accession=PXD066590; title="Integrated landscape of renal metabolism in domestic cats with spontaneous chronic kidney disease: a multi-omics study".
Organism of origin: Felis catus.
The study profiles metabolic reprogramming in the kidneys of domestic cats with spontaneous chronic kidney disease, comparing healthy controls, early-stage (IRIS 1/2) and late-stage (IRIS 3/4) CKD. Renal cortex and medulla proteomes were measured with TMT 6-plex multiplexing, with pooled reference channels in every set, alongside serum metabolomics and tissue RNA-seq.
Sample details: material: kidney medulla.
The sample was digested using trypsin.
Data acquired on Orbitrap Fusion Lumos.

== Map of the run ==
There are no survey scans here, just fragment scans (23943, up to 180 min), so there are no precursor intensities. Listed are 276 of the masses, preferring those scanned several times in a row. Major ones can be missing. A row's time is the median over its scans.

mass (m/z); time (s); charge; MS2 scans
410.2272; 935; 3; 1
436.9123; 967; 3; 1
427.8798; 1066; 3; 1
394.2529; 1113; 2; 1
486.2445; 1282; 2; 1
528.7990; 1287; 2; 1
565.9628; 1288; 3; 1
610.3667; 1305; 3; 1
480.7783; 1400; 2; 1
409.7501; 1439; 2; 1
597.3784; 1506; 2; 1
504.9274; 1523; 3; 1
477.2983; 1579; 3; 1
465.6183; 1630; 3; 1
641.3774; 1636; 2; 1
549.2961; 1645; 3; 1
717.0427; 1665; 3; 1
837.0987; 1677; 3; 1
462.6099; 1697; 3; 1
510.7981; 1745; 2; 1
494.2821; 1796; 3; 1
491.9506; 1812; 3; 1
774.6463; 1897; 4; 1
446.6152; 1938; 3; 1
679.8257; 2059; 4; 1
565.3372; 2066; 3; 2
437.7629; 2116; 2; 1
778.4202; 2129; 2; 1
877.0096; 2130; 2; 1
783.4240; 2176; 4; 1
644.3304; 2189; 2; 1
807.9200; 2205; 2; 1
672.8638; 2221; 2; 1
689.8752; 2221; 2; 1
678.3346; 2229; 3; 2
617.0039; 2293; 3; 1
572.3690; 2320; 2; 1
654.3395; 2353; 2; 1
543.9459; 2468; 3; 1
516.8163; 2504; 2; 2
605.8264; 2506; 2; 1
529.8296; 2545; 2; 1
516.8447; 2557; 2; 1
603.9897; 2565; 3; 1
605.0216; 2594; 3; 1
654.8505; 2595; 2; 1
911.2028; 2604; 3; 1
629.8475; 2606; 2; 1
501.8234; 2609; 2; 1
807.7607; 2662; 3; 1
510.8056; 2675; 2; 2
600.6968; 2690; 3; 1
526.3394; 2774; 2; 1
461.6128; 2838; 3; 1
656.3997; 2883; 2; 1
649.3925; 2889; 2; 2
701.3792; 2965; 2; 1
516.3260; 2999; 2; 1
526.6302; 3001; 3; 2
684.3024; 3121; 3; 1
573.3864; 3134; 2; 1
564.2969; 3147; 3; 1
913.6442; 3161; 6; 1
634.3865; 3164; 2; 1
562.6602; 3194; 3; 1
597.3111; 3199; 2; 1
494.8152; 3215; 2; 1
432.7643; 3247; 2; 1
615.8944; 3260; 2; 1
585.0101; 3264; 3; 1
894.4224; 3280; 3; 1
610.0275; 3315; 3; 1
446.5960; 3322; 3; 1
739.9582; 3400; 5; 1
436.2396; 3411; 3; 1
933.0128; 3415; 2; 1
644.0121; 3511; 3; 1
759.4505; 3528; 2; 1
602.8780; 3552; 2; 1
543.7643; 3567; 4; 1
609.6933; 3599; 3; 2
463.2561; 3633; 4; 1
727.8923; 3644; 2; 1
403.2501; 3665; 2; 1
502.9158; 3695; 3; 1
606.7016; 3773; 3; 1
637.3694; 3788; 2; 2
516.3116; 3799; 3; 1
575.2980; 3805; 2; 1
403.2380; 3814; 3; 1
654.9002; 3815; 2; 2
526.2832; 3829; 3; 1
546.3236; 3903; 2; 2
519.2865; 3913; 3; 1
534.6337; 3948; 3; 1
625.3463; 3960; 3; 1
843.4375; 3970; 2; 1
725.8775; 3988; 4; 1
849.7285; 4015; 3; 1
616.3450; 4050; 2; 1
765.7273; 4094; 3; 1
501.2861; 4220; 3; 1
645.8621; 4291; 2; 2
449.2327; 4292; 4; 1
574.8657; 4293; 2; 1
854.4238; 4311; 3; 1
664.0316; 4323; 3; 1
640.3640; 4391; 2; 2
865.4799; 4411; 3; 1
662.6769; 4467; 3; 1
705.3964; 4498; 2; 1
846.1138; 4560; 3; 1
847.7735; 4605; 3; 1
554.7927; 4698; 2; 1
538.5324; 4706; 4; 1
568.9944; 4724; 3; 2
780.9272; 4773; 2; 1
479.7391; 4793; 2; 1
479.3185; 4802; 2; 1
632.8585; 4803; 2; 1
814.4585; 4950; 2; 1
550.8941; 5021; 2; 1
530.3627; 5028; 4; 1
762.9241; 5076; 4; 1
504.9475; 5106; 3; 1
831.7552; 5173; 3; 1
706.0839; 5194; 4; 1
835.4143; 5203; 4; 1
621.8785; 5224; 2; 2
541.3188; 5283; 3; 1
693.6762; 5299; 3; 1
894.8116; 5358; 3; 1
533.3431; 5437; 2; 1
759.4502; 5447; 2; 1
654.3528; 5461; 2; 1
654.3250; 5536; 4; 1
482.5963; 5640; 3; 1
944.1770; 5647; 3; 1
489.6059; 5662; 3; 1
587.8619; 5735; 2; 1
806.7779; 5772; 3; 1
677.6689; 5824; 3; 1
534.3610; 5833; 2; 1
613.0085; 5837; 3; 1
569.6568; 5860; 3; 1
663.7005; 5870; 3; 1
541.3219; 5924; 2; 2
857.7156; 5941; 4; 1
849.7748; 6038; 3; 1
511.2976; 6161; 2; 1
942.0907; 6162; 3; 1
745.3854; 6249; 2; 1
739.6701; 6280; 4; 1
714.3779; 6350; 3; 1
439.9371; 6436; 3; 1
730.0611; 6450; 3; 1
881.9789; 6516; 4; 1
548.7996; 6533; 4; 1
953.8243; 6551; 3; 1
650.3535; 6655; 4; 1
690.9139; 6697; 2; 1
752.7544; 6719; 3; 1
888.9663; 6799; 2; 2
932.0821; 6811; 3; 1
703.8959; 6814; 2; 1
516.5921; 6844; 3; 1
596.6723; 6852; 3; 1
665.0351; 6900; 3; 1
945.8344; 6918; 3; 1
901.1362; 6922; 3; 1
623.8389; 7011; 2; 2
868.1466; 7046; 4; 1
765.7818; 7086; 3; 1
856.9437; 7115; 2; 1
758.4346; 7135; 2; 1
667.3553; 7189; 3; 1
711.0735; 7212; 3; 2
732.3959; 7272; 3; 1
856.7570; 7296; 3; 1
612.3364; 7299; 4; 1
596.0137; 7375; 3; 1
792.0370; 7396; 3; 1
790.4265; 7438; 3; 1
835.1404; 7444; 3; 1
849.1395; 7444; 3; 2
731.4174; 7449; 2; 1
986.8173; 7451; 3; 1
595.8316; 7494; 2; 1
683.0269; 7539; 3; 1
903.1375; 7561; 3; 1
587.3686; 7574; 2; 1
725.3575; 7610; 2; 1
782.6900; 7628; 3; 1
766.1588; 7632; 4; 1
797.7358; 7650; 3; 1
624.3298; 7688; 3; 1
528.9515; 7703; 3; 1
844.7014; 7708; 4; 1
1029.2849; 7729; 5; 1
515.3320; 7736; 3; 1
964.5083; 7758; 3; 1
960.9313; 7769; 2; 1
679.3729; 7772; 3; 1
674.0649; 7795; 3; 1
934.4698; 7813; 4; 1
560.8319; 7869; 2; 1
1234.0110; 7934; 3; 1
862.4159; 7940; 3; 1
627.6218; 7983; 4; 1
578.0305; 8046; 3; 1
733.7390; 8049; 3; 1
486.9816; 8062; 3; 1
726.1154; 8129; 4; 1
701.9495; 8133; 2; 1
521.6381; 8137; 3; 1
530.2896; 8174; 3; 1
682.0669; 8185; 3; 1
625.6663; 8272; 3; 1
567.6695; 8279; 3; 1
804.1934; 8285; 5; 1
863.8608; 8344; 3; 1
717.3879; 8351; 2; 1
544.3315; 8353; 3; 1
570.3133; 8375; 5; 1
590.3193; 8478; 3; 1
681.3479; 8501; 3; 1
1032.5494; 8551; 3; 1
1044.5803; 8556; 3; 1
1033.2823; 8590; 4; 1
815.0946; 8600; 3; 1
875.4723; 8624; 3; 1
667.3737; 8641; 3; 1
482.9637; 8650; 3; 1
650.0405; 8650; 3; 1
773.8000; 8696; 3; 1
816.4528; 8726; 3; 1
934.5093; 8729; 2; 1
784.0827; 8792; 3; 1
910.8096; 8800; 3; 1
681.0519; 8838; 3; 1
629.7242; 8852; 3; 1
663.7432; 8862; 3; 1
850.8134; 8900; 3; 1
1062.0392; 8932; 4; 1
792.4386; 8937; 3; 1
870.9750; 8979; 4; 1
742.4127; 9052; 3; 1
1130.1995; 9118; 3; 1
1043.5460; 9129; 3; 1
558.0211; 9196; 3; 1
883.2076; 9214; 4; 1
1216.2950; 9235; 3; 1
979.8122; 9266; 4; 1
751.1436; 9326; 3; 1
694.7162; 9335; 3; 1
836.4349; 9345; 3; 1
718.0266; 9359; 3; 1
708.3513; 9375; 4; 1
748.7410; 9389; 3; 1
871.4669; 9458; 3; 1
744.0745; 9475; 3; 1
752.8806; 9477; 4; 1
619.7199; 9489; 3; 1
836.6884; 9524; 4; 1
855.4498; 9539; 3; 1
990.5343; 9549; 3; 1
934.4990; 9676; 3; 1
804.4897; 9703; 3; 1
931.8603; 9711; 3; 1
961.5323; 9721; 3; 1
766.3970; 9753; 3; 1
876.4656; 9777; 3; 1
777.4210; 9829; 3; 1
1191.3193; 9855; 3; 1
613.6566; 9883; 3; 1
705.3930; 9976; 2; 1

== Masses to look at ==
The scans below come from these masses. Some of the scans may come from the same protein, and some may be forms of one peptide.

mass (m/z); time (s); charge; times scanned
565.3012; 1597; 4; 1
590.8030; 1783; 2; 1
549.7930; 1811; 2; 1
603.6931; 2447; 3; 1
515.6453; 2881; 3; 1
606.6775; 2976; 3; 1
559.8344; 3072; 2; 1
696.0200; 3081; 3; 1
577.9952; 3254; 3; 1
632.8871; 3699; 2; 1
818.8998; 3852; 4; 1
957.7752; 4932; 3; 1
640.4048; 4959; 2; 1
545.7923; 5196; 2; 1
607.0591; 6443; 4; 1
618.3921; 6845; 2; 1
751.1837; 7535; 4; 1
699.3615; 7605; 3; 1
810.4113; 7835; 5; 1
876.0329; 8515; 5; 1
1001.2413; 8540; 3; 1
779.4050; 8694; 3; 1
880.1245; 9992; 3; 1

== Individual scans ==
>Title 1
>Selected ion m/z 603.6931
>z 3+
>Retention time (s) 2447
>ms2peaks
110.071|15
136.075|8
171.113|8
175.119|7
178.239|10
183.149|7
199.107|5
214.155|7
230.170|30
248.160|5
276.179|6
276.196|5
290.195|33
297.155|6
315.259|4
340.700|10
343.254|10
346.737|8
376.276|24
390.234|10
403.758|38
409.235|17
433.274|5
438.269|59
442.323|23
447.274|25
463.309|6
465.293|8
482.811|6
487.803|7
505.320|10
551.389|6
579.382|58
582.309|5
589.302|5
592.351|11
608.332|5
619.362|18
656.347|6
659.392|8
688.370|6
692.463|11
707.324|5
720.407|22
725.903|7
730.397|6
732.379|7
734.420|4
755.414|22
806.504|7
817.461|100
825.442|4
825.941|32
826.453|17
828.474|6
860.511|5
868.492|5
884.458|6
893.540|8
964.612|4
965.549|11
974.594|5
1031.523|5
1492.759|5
Sequences that fit:
#1 (tmt)-IVHINSVPTNEK(tmt) (99%)
Protein: PDZ domain-containing protein (SYNPO2, A0ABI7XM53)
Ion assignments:
mz,ion
817.46,y5
438.27,b6-18^2
579.38,b3
403.76,b5^2
290.20,b3^2
230.17,whole tag
447.27,b6^2
376.28,y1
442.32,b2
720.41,y4
619.36,y3
409.24,y5^2
110.07,imm H
692.46,b4
505.32,y2
343.25,b1
346.74,b4^2
171.11,PT-28 internal
893.54,b6
487.80,b7-18^2
806.50,b5
551.39,a3
974.59,b7-18
199.11,PT internal
315.26,a1

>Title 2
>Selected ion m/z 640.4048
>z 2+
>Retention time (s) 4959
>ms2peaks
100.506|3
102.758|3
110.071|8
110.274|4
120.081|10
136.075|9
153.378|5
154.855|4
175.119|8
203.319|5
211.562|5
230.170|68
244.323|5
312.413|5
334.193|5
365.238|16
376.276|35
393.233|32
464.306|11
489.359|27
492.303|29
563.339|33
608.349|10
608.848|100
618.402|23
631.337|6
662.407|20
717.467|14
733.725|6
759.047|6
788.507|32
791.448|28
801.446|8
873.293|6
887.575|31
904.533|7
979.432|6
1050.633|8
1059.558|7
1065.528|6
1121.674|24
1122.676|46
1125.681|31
Sequences that fit:
#1 (tmt)-YVAVELK(tmt) (99%)
Protein: Protein canopy homolog 3 (CNPY3, A0ABI8AFZ5)
Ion assignments:
mz,ion
230.17,whole tag
376.28,y1
563.34,b3
788.51,y5
393.23,b1
887.58,y6
492.30,b2
791.45,b5
489.36,y2
618.40,y3
662.41,b4
365.24,a1
717.47,y4
464.31,a2
136.08,imm Y
904.53,b6

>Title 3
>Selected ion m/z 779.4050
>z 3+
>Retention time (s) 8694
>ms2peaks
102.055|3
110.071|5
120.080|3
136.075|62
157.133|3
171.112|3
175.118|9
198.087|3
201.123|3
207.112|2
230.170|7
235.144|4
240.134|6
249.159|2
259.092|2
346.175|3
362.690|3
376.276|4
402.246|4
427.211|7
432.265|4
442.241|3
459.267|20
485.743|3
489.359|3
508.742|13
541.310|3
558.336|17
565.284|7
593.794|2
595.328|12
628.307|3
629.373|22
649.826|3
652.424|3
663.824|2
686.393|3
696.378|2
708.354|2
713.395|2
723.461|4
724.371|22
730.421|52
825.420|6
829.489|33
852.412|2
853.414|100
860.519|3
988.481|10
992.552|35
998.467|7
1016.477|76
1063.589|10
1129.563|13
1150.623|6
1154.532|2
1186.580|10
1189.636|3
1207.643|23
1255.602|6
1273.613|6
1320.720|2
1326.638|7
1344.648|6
Sequences that fit:
#1 (tmt)-TTYEEYLGSAYVTAVGNLR (99%)
Protein: Lactotransferrin (LTF, A0ABI7ZHK1)
Ion assignments:
mz,ion
853.41,b5
1016.48,b6
136.08,imm Y
730.42,y7
992.55,y9
829.49,y8
1207.64,y12
724.37,b4
629.37,y6
459.27,y4
558.34,y5
1129.56,b7
595.33,b3
988.48,a6
1186.58,b8
1063.59,y10
175.12,y1
230.17,whole tag
998.47,b6-18
1326.64,b10-18
1150.62,y11
1344.65,b10
825.42,a5
1255.60,b9-18
1273.61,b9
432.27,b2
402.25,y3
171.11,LG internal
1189.64,y12-18
201.12,VT internal
442.24,y4-17
102.06,imm E
541.31,y5-17
713.40,y7-17
1320.72,y13
696.38,a4
259.09,EE internal

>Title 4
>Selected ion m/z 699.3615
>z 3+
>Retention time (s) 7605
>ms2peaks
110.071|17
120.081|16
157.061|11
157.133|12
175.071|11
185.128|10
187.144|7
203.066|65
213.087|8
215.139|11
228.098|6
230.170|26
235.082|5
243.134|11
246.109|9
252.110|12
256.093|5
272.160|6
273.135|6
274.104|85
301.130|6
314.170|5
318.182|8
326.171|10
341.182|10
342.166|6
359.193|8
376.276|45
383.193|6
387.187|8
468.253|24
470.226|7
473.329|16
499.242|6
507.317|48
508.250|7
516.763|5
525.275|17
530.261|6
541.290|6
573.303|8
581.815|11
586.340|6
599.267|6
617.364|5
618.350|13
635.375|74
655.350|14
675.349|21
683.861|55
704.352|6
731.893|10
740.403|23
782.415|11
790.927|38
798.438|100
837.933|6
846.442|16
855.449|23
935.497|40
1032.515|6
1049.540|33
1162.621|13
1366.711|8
Sequences that fit:
#1 SDALETLGFLNHYQMK(tmt) (99%)
Protein: RRM domain-containing protein (HNRNPL, A0ABI8AAQ4)
Ion assignments:
mz,ion
798.44,y4
274.10,b3
635.38,y3
203.07,b2
683.86,y9^2
507.32,y2
376.28,y1
935.50,y5
790.93,y11^2
1049.54,y6
230.17,whole tag
468.25,y5^2
855.45,y12^2
740.40,y10^2
675.35,y9-17^2
110.07,imm H
525.28,y6^2
846.44,y12-18^2
120.08,imm F
655.35,y8^2
618.35,y3-17
1162.62,y7
252.11,NH internal
157.13,AL-28 internal
215.14,TL internal
243.13,LE internal
581.82,y7^2
175.07,a2
782.42,y11-17^2
731.89,y10-17^2
185.13,AL internal
246.11,a3
359.19,a4
387.19,b4
318.18,LGF internal
573.30,y7-17^2
1366.71,y9
187.14,TL-28 internal
272.16,TLG internal
273.14,HY-28 internal
1032.52,y6-17
599.27,b6-18
301.13,HY internal
516.76,y6-17^2
617.36,y3-18
256.09,b3-18
314.17,ALE internal

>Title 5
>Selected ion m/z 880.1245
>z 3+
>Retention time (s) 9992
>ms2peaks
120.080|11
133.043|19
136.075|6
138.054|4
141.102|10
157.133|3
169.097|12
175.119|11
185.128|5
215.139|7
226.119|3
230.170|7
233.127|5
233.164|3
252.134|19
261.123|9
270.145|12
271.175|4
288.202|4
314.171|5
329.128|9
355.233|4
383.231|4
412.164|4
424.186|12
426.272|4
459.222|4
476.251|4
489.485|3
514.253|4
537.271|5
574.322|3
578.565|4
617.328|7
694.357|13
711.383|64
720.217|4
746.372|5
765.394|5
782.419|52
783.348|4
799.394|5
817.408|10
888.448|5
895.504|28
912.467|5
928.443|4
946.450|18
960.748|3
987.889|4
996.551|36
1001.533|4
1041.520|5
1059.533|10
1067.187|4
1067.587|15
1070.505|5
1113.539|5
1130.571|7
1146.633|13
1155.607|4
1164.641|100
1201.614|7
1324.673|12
Sequences that fit:
#1 FGEGLLEAELAALC(cam)PATLAPYYLR (99%)
Protein: SHSP domain-containing protein (HSPB6, A0ABI7X2P6)
Ion assignments:
mz,ion
1164.64,y10
711.38,y5
782.42,y6
996.55,y8
895.50,y7
252.13,PAT-18 internal
133.04,imm C(cam)
946.45,b9
1067.59,y9
1146.63,y10-18
694.36,y5-17
1324.67,y11
169.10,PA internal
424.19,PYY internal
270.15,PAT internal
175.12,y1
120.08,imm F
141.10,PA-28 internal
817.41,b8
1059.53,b10
329.13,C(cam)PA internal
261.12,PY internal
1130.57,b11
617.33,b6
215.14,TL internal
1201.61,b12
136.08,imm Y
765.39,y6-17
799.39,b8-18
185.13,LA internal
314.17,LEA internal
537.27,PYYL internal
233.13,PY-28 internal
746.37,b7
1041.52,b10-18
271.18,y2-17
928.44,b9-18
383.23,PATL internal
288.20,y2
157.13,LA-28 internal

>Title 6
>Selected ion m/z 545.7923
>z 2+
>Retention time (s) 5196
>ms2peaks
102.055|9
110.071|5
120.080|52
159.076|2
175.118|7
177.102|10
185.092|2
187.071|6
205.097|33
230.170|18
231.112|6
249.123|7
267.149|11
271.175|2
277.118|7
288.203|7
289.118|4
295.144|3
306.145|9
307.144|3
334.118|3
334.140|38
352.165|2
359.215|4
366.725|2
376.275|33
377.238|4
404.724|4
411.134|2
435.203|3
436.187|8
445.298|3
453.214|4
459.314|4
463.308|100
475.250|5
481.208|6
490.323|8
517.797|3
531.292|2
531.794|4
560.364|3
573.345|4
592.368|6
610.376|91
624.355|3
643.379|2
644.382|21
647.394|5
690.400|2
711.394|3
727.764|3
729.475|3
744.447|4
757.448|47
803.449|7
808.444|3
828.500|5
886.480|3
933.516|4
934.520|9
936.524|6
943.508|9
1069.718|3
Sequences that fit:
#1 FGEFFSK(tmt) (99%)
Protein: Lactotransferrin (LTF, A0ABI7ZHK1)
Ion assignments:
mz,ion
463.31,y2
610.38,y3
120.08,imm F
757.45,y4
334.14,b3
376.28,y1
205.10,b2
230.17,whole tag
267.15,FF-28 internal
177.10,a2
943.51,y6
102.06,imm E
306.15,a3
249.12,EF-28 internal
277.12,EF internal
187.07,GE internal
481.21,b4
592.37,y3-18
453.21,a4
886.48,y5
295.14,FF internal
445.30,y2-18
159.08,GE-28 internal

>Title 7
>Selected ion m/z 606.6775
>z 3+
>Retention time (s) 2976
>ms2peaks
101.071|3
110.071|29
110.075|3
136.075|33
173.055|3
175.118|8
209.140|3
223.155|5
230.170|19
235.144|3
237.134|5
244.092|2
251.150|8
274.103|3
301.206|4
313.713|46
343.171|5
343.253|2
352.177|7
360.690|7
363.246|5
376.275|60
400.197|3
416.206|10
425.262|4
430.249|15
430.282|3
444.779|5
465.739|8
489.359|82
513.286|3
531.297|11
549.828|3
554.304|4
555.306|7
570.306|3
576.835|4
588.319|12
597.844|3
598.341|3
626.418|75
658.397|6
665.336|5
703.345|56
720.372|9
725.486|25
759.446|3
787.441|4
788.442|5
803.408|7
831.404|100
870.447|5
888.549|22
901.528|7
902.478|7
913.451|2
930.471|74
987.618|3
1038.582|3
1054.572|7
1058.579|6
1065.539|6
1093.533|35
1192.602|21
Sequences that fit: not identified

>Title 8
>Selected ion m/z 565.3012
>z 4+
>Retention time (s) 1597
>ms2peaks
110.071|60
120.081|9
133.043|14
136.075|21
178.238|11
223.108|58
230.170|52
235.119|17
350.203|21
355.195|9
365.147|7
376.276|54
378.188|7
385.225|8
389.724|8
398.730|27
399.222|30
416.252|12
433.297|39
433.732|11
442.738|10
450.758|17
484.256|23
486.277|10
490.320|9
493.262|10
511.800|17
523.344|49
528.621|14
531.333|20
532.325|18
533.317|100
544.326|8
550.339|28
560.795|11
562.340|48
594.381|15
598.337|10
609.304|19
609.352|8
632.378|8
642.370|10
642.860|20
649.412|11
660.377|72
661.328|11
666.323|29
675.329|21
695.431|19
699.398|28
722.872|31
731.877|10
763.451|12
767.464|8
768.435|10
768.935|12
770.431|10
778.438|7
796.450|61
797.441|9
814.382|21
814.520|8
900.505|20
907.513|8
Sequences that fit:
#1 (tmt)-SLTEHSTYSNIPHEGK(tmt) (99%)
Protein: Family with sequence similarity 120A (FAM120A, A0ABI7WZ86)
Ion assignments:
mz,ion
660.38,b4
796.45,y5
110.07,imm H
376.28,y1
230.17,whole tag
562.34,y3
433.30,y2
722.87,b11-18^2
399.22,b5^2
666.32,b10-18^2
699.40,y4
398.73,y5^2
484.26,b7-18^2
350.20,y4^2
675.33,b10^2
136.08,imm Y
531.33,b3
609.30,b14^3
235.12,PH internal
560.80,prec-18^4
433.73,b6-18^2
442.74,b6^2
493.26,b7^2
642.37,b4-18
731.88,b11^2
797.44,b5
544.33,y3-18
389.72,y5-18^2
632.38,a4
778.44,y5-18
365.15,YSN internal

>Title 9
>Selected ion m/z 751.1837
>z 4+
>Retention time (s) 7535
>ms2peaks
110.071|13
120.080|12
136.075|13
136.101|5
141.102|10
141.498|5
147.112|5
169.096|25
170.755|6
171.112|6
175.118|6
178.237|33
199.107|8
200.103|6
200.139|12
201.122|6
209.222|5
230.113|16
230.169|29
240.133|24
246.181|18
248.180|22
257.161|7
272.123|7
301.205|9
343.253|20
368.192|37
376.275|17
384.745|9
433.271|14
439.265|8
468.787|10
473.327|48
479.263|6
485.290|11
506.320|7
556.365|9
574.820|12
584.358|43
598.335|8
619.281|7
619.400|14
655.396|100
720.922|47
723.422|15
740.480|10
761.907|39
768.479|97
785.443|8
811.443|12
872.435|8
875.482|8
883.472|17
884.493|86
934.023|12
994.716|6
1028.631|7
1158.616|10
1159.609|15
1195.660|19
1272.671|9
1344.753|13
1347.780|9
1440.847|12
Sequences that fit:
#1 (tmt)-APSVALPAAQVPTEPGHFSVLLDVK(tmt) (90%)
Protein: SHSP domain-containing protein (HSPB6, A0ABI7X2P6)
Ion assignments:
mz,ion
655.40,b5
768.48,b6
884.49,y14^2
720.92,y11^2
584.36,b4
368.19,PAAQ internal
230.17,whole tag
169.10,PA internal
240.13,PAA internal
376.28,y1
110.07,imm H
120.08,imm F
1440.85,y11
934.02,y15^2
485.29,b3
141.10,PA-28 internal
740.48,a6
301.21,b1
556.37,a4
875.48,y14-18^2
785.44,y12^2
199.11,PT internal
619.28,PTEPGH internal
171.11,VA internal
200.10,AQ internal

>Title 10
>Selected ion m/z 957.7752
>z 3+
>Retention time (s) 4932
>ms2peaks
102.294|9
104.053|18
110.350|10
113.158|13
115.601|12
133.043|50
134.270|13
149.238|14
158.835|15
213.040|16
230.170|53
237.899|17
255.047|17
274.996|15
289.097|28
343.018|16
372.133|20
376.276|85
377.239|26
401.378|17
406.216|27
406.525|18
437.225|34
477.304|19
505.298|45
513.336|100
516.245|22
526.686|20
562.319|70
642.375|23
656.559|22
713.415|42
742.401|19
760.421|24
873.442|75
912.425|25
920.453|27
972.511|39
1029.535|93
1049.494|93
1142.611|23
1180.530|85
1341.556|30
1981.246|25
Sequences that fit:
#1 (tmt)-FQGPTC(cam)EMC(cam)QTC(cam)LGVC(cam)AEHK(tmt) (99%)
Protein: Integrin beta-1 (ITGB1, P53713)
Ion assignments:
mz,ion
513.34,y2
1029.54,y7
1049.49,b7
1180.53,b8
376.28,y1
873.44,y5
562.32,b3
230.17,whole tag
133.04,imm C(cam)
505.30,b2
713.42,y4
972.51,y6
437.23,y5^2
289.10,C(cam)Q internal
920.45,b6
377.24,b1
760.42,b5
1142.61,y8
642.38,y3
477.30,a2
742.40,b5-18
104.05,imm M

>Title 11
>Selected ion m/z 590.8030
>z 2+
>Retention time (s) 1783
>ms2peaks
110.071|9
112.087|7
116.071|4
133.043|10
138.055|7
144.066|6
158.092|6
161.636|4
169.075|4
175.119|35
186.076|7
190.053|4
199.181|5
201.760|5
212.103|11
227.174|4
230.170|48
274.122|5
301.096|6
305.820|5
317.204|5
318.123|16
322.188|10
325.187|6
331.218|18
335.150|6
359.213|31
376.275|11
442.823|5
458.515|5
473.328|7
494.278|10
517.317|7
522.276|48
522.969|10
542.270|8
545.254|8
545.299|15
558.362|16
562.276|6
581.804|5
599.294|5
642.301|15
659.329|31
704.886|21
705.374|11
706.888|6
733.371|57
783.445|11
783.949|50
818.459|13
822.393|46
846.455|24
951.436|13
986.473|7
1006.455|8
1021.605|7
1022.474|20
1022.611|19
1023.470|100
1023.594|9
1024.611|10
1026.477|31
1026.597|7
Sequences that fit:
#1 (tmt)-EYPNLC(cam)R (99%)
Protein: Lactotransferrin (LTF, A0ABI7ZHK1)
Ion assignments:
mz,ion
733.37,b4
522.28,b2
230.17,whole tag
822.39,y6
175.12,y1
359.21,b1
659.33,y5
846.46,b5
331.22,a1
318.12,y2-17
642.30,y5-17
818.46,a5
705.37,a4
133.04,imm C(cam)
494.28,a2
545.25,y4-17
112.09,imm R-17
562.28,y4
158.09,y1-17
325.19,PNL internal
335.15,y2

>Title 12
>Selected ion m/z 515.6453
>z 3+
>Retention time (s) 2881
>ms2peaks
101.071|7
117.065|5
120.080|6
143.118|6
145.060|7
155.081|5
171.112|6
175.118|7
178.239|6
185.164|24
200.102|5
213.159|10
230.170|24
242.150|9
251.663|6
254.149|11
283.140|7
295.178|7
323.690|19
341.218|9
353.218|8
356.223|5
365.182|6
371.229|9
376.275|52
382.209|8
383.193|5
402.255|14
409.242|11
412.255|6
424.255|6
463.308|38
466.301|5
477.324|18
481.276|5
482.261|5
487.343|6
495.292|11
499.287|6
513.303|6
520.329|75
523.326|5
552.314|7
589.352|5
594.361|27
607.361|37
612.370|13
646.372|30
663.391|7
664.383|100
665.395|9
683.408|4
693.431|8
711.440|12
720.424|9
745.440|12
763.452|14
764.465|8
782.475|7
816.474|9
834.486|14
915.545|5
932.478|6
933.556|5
Sequences that fit:
#1 VLQATVVAVGSGSK(tmt) (99%)
Protein: 10 kDa heat shock protein, mitochondrial (A0ABI7YC17)
Ion assignments:
mz,ion
664.38,y5
520.33,y3
376.28,y1
463.31,y2
607.36,y4
646.37,y5-18
594.36,b6-18
230.17,whole tag
185.16,a2
323.69,y5-18^2
763.45,y6
834.49,y7
612.37,b6
711.44,b7
745.44,y6-18
495.29,b5-18
213.16,b2
242.15,LQ internal
816.47,y7-18
371.23,ATVV internal
341.22,b3
693.43,b7-18
764.47,b8-18
295.18,y4-18^2
145.06,GS internal
782.48,b8
101.07,imm Q
171.11,VA internal
513.30,b5
251.66,y3-18^2
143.12,VA-28 internal
412.26,b4
915.55,y8-18
933.56,y8
589.35,y4-18
200.10,QA internal
117.07,GS-28 internal

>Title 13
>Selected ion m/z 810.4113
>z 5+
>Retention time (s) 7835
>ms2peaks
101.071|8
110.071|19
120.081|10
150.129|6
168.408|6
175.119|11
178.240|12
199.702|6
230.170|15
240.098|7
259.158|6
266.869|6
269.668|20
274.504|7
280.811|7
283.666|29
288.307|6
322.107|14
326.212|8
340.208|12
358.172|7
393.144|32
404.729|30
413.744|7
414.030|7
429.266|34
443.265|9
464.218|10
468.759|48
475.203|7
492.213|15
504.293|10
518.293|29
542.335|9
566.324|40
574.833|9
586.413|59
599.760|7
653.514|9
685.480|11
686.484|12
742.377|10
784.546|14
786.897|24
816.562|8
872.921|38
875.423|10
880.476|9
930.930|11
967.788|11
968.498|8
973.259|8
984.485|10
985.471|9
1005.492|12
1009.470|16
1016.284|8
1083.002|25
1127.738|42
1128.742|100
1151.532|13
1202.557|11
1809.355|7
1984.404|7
Sequences that fit:
#1 (tmt)-AQHLEQVLLQQQTHFGTN(deam)GDK(tmt)C(cam)PSEFC(cam)LFR (90%)
Protein: Lactotransferrin (LTF, A0ABI7ZHK1)
Ion assignments:
mz,ion
468.76,b6^2
566.32,b3
872.92,y12^2
429.27,b2
404.73,b5^2
518.29,b7^2
283.67,b3^2
1083.00,y16^2
786.90,y10^2
110.07,imm H
1009.47,y15^2
230.17,whole tag
1151.53,y17^2
340.21,b4^2
175.12,y1
742.38,y5
120.08,imm F
574.83,b8^2
101.07,imm Q
599.76,y9-17^2
358.17,QQT internal

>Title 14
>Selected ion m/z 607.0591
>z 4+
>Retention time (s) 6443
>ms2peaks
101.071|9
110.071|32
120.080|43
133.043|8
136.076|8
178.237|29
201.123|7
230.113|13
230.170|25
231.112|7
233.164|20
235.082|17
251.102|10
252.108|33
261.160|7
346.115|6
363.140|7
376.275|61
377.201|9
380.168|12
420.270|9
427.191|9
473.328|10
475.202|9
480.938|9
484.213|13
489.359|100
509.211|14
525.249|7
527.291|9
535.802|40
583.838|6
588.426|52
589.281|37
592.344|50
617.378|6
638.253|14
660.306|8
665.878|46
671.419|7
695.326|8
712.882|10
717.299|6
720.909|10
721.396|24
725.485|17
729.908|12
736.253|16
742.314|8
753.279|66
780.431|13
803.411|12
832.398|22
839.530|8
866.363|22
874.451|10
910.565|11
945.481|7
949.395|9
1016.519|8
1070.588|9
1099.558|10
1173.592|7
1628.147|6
Sequences that fit:
#1 NHQEEDLTQFLC(cam)ANHVLK(tmt) (99%)
Protein: Protein canopy homolog 3 (CNPY3, A0ABI8AFZ5)
Ion assignments:
mz,ion
489.36,y2
753.28,b6
376.28,y1
588.43,y3
592.34,y8^2
665.88,y9^2
120.08,imm F
535.80,y7^2
252.11,b2
110.07,imm H
230.17,whole tag
721.40,y10-17^2
866.36,b7
233.16,FL-28 internal
235.08,b2-17
725.49,y4
736.25,b6-17
509.21,b4
638.25,b5
230.11,TQ internal
780.43,y11^2
484.21,b8^2
729.91,y10^2
380.17,b3
910.57,y6
527.29,y7-17^2
475.20,b8-18^2
101.07,imm Q
1070.59,y7
420.27,y5^2
949.40,b8-18
133.04,imm C(cam)
839.53,y5
261.16,FL internal
363.14,b3-17
346.12,C(cam)AN internal

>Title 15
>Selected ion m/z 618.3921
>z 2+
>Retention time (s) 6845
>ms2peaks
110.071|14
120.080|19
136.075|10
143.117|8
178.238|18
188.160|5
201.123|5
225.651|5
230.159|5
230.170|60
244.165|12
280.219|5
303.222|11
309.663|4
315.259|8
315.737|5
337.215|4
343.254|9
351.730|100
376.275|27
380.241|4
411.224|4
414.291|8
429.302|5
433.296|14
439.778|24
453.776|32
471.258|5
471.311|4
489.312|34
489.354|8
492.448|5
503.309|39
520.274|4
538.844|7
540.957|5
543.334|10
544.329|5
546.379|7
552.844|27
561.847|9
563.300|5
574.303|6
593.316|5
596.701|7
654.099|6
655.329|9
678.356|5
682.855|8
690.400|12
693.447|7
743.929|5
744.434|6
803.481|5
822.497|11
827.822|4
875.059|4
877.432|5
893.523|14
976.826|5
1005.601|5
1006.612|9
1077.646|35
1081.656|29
Sequences that fit:
#1 (tmt)-LAEFIGK(tmt) (99%)
Protein: Sulfotransferase (SULT1C4, A0ABI7VZS8)
Ion assignments:
mz,ion
230.17,whole tag
376.28,y1
120.08,imm F
893.52,y6
433.30,y2
690.40,b4
822.50,y5
543.33,b3
343.25,b1
315.26,a1
414.29,b2
546.38,y3
693.45,y4
803.48,b5

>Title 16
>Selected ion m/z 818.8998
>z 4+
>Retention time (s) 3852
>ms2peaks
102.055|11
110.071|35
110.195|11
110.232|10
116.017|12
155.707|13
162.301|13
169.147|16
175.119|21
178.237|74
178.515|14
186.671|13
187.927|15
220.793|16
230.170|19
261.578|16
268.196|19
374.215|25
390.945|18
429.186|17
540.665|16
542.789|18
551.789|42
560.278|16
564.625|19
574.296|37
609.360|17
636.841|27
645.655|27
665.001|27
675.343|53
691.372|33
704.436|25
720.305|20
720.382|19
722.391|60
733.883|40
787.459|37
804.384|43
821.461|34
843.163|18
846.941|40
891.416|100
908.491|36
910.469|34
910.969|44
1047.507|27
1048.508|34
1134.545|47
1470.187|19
Sequences that fit:
#1 (tmt)-SYIEVSHGLGHGPQQN(deam)GFSGVSETAEAQR (85%)
#2 (tmt)-SYIEVSHGLGHGPQ(deam)QNGFSGVSETAEAQR (10%)
Same sequence; the site is what is uncertain.
Protein: PDZ domain-containing protein (SYNPO2, A0ABI7XM53)
Ion assignments (first sequence):
mz,ion
891.42,y8
722.39,b4
675.34,y6
1134.55,y11
910.97,b15^2 iso1
804.38,y7
551.79,b8^2
733.88,b12^2
574.30,y5
908.49,b6
110.07,imm H
821.46,b5
1048.51,y10 iso1
910.47,b15^2
645.66,b16^3
1047.51,y10
636.84,b10^2
374.22,y3
175.12,y1
1470.19,y28-17^2
564.63,b14^3
230.17,whole tag
542.79,b8-18^2
102.06,imm E

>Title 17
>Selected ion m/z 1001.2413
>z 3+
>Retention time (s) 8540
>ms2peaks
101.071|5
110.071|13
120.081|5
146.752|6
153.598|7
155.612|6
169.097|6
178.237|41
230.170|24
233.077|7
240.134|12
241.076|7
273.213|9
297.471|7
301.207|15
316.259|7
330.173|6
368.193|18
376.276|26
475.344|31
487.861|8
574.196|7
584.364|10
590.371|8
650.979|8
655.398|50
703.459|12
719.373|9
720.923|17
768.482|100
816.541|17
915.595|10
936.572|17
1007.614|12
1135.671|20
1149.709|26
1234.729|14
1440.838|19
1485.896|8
Same neutral mass as scan 9, at another charge, but 17 min later. The peaks in common include scan 9's b1, b4, b5, b6, y1, y11 and y11^2.
Sequences that fit:
#1 (tmt)-APSVALPAAQVPTEPGHFSVLLDVK(tmt) (99%)
Protein: SHSP domain-containing protein (HSPB6, A0ABI7X2P6)
Ion assignments:
mz,ion
768.48,b6
655.40,b5
475.34,y2
1149.71,y8
376.28,y1
230.17,whole tag
1135.67,b10
1440.84,y11
368.19,PAAQ internal
816.54,y5
936.57,b8
720.92,y11^2
301.21,b1
1234.73,b11
110.07,imm H
240.13,PAA internal
1007.61,b9
703.46,y4
584.36,b4
273.21,a1
590.37,y3
169.10,PA internal
101.07,imm Q
120.08,imm F

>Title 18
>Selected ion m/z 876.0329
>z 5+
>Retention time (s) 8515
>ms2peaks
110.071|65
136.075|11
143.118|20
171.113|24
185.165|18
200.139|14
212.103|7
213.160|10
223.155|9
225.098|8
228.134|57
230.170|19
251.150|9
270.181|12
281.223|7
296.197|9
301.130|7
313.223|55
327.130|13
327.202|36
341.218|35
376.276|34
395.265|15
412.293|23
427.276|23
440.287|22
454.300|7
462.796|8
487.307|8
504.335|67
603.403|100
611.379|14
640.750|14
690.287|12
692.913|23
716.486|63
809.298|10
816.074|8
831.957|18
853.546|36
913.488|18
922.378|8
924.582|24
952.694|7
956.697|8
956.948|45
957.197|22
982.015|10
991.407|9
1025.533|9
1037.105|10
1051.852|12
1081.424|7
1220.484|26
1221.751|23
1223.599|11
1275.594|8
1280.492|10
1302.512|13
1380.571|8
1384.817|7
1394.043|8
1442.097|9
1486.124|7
Sequences that fit:
#1 LGGIVLPNDGQC(cam)HLENDVYTMSHYYDYPSIAHLVQK(tmt) (90%)
Protein: Integrin beta-1 (ITGB1, P53713)
Ion assignments:
mz,ion
603.40,y3
504.34,y2
110.07,imm H
716.49,y4
228.13,b3
313.22,a4
853.55,y5
327.20,GGIV internal
341.22,b4
376.28,y1
171.11,b2
924.58,y6
427.28,y5^2
412.29,a5
1221.75,y9
692.91,y10^2
440.29,b5
143.12,a2
230.17,whole tag
831.96,y12^2
185.17,IV-28 internal
913.49,y13^2
611.38,y9^2
200.14,a3
327.13,PND internal
270.18,GIV internal
136.08,imm Y
213.16,IV internal
982.02,y14^2
251.15,HL internal
223.16,HL-28 internal
1025.53,y15^2
462.80,y6^2
487.31,y2-17
225.10,SH internal
212.10,PN internal
301.13,HY internal
1384.82,y10

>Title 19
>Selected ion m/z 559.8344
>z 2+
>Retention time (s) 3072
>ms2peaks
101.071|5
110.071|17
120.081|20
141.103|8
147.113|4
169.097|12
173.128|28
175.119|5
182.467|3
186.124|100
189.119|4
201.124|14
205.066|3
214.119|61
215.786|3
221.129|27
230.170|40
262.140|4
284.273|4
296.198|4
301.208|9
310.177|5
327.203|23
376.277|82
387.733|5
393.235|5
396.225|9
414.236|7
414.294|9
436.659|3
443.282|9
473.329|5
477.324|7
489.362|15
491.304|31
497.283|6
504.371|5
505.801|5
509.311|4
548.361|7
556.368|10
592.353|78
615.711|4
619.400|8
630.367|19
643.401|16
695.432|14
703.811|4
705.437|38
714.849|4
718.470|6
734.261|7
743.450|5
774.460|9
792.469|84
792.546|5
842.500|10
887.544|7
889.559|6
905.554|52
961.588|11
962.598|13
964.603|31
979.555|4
Sequences that fit:
#1 NVLSLTDK(tmt) (99%)
Protein: Integrin beta-1 (ITGB1, P53713)
Ion assignments:
mz,ion
186.12,a2
792.47,y5
376.28,y1
592.35,y3
214.12,b2
905.55,y6
230.17,whole tag
705.44,y4
491.30,y2
173.13,LS-28 internal
327.20,b3
201.12,LS internal
396.23,b4-18
774.46,y5-18
887.54,y6-18
414.24,b4
387.73,y5-18^2
310.18,b3-17
509.31,b5-18

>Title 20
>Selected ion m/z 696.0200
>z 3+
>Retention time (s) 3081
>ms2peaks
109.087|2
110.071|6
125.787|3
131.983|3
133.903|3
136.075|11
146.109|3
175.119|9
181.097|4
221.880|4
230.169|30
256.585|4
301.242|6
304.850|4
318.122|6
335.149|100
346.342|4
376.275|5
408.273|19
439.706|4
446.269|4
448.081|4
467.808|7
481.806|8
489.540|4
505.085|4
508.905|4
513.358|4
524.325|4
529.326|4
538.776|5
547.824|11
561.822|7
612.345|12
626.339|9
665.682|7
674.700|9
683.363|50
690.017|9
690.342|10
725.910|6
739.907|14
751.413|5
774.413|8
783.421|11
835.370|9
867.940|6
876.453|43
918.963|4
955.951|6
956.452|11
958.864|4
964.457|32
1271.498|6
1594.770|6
Sequences that fit:
#1 (tmt)-VK(tmt)EFC(cam)ENLSADC(cam)R (99%)
Protein: Protein phosphatase 2 scaffold subunit Aalpha (PPP2R1A, A0ABI8AHM3)
Ion assignments:
mz,ion
335.15,y2
683.36,b7^2
876.45,b11^2
230.17,whole tag
408.27,b3^2
739.91,b8^2
783.42,b9^2
690.34,prec-17^3
175.12,y1
835.37,y7
626.34,b6^2
690.02,prec-18^3
481.81,b4^2
774.41,b9-18^2
561.82,b5^2
318.12,y2-17
867.94,b11-17^2
301.24,a1

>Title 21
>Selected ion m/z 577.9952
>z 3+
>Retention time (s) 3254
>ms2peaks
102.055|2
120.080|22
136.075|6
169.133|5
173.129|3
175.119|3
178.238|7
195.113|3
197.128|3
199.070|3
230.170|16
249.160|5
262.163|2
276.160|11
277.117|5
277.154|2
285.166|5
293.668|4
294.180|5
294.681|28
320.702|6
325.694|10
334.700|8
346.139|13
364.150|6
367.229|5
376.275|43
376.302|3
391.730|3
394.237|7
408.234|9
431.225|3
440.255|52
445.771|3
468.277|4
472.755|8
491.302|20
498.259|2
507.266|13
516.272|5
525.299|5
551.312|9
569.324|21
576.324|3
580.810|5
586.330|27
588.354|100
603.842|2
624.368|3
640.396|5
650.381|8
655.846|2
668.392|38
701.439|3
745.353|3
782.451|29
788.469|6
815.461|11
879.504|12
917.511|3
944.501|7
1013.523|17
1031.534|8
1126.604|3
Sequences that fit:
#1 (tmt)-HTTVFESLPDK(tmt) (99%)
Protein: Lactotransferrin (LTF, A0ABI7ZHK1)
Ion assignments:
mz,ion
588.35,y3
376.28,y1
668.39,b4
294.68,y3^2
120.08,imm F
569.32,b3
491.30,y2
1013.52,b7-18
230.17,whole tag
346.14,FES-18 internal
507.27,b7-18^2
815.46,b5
276.16,b3-18^2
325.69,b4-18^2
408.23,b5^2
551.31,b3-18
1031.53,b7
472.76,b6^2
334.70,b4^2
650.38,b4-18
944.50,b6
364.15,FES internal
788.47,y5
277.12,FE internal
367.23,b1
516.27,b7^2
640.40,a4
285.17,b3^2
468.28,b2
701.44,y4
1126.60,b8-18
917.51,y6
102.06,imm E

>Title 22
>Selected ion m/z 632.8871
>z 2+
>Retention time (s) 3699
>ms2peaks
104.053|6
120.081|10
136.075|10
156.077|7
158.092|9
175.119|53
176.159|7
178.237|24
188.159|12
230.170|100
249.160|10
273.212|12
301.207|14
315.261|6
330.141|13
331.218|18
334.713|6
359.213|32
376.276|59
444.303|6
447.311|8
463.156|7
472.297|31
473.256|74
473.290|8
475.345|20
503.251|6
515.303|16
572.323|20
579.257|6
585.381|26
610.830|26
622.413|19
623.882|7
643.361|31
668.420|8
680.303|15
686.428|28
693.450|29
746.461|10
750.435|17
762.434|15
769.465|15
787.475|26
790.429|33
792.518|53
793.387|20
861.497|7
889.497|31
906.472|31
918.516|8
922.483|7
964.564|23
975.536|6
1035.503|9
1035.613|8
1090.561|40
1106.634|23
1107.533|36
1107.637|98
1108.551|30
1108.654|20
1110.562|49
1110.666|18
Sequences that fit:
#1 (tmt)-AGDVAFVK(tmt) (99%)
Protein: Lactotransferrin (LTF, A0ABI7ZHK1)
Ion assignments:
mz,ion
230.17,whole tag
473.26,b3
376.28,y1
792.52,y5
790.43,b6
643.36,b5
889.50,b7
693.45,y4
964.56,y7
475.35,y2
572.32,b4
622.41,y3
762.43,a6
301.21,b1
273.21,a1
120.08,imm F
623.88,prec-18^2

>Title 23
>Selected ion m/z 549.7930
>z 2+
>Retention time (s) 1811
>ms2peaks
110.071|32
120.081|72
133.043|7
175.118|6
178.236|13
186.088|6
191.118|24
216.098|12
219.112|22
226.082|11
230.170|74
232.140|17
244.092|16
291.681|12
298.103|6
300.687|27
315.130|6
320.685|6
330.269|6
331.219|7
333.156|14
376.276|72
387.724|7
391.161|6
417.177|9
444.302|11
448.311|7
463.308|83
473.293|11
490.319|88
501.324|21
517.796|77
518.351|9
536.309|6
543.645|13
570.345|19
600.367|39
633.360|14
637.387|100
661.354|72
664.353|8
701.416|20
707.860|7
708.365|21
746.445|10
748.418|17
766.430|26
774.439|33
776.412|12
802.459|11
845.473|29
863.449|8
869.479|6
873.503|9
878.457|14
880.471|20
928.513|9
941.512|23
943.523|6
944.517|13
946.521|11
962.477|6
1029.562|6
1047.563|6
Sequences that fit: unidentified
Seems to contain ions of: (tmt)-TLGC(cam)LATTHSK(tmt) (3+), giving y1 376.28, b2 444.30, y2 463.31, b3 501.32, y3 600.37, b4 661.35, y4 701.42, b5 774.44, y5 802.46, b6 845.47, y6 873.50, b7 946.52

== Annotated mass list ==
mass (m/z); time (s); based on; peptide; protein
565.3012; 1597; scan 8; (tmt)-SLTEHSTYSNIPHEGK(tmt); FAM120A
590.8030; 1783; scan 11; (tmt)-EYPNLC(cam)R; LTF
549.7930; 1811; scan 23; unassigned; -
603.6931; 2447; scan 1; (tmt)-IVHINSVPTNEK(tmt); SYNPO2
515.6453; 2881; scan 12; VLQATVVAVGSGSK(tmt); 10 kDa heat shock protein, mitochondrial (A0ABI7YC17)
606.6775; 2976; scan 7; unassigned; -
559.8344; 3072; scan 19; NVLSLTDK(tmt); ITGB1
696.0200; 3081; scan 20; (tmt)-VK(tmt)EFC(cam)ENLSADC(cam)R; PPP2R1A
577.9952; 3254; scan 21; (tmt)-HTTVFESLPDK(tmt); LTF
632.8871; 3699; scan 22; (tmt)-AGDVAFVK(tmt); LTF
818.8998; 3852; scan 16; (tmt)-SYIEVSHGLGHGPQQN(deam)GFSGVSETAEAQR (site uncertain); SYNPO2
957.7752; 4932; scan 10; (tmt)-FQGPTC(cam)EMC(cam)QTC(cam)LGVC(cam)AEHK(tmt); ITGB1
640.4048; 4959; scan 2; (tmt)-YVAVELK(tmt); CNPY3
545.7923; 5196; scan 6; FGEFFSK(tmt); LTF
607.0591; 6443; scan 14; NHQEEDLTQFLC(cam)ANHVLK(tmt); CNPY3
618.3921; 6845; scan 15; (tmt)-LAEFIGK(tmt); SULT1C4
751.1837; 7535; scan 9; (tmt)-APSVALPAAQVPTEPGHFSVLLDVK(tmt); HSPB6
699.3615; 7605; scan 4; SDALETLGFLNHYQMK(tmt); HNRNPL
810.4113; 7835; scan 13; (tmt)-AQHLEQVLLQQQTHFGTN(deam)GDK(tmt)C(cam)PSEFC(cam)LFR; LTF
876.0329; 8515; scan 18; LGGIVLPNDGQC(cam)HLENDVYTMSHYYDYPSIAHLVQK(tmt); ITGB1
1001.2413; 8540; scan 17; (tmt)-APSVALPAAQVPTEPGHFSVLLDVK(tmt); HSPB6
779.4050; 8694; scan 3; (tmt)-TTYEEYLGSAYVTAVGNLR; LTF
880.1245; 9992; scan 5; FGEGLLEAELAALC(cam)PATLAPYYLR; HSPB6

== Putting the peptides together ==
- Scans 1 and 16: 2 peptides of PDZ domain-containing protein (SYNPO2, A0ABI7XM53). These scans cover residues 238-249 and 553-581 of its 1210 residues.
- Scans 2 and 14: 2 peptides of Protein canopy homolog 3 (CNPY3, A0ABI8AFZ5). These scans cover residues 58-64 and 187-204 of its 279 residues.
- Scans 3, 6, 11, 13, 21 and 22: 6 peptides of Lactotransferrin (LTF, A0ABI7ZHK1). These scans cover residues 184-190, 230-240, 502-508, 556-563, 623-652 and 674-692 of its 723 residues.
- Scans 5, 9 and 17: 2 peptides of SHSP domain-containing protein (HSPB6, A0ABI7X2P6). These scans cover residues 28-76 of its 258 residues.
- Scans 10, 18 and 19: 3 peptides of Integrin beta-1 (ITGB1, P53713). These scans cover residues 221-228, 290-325 and 625-644 of its 798 residues.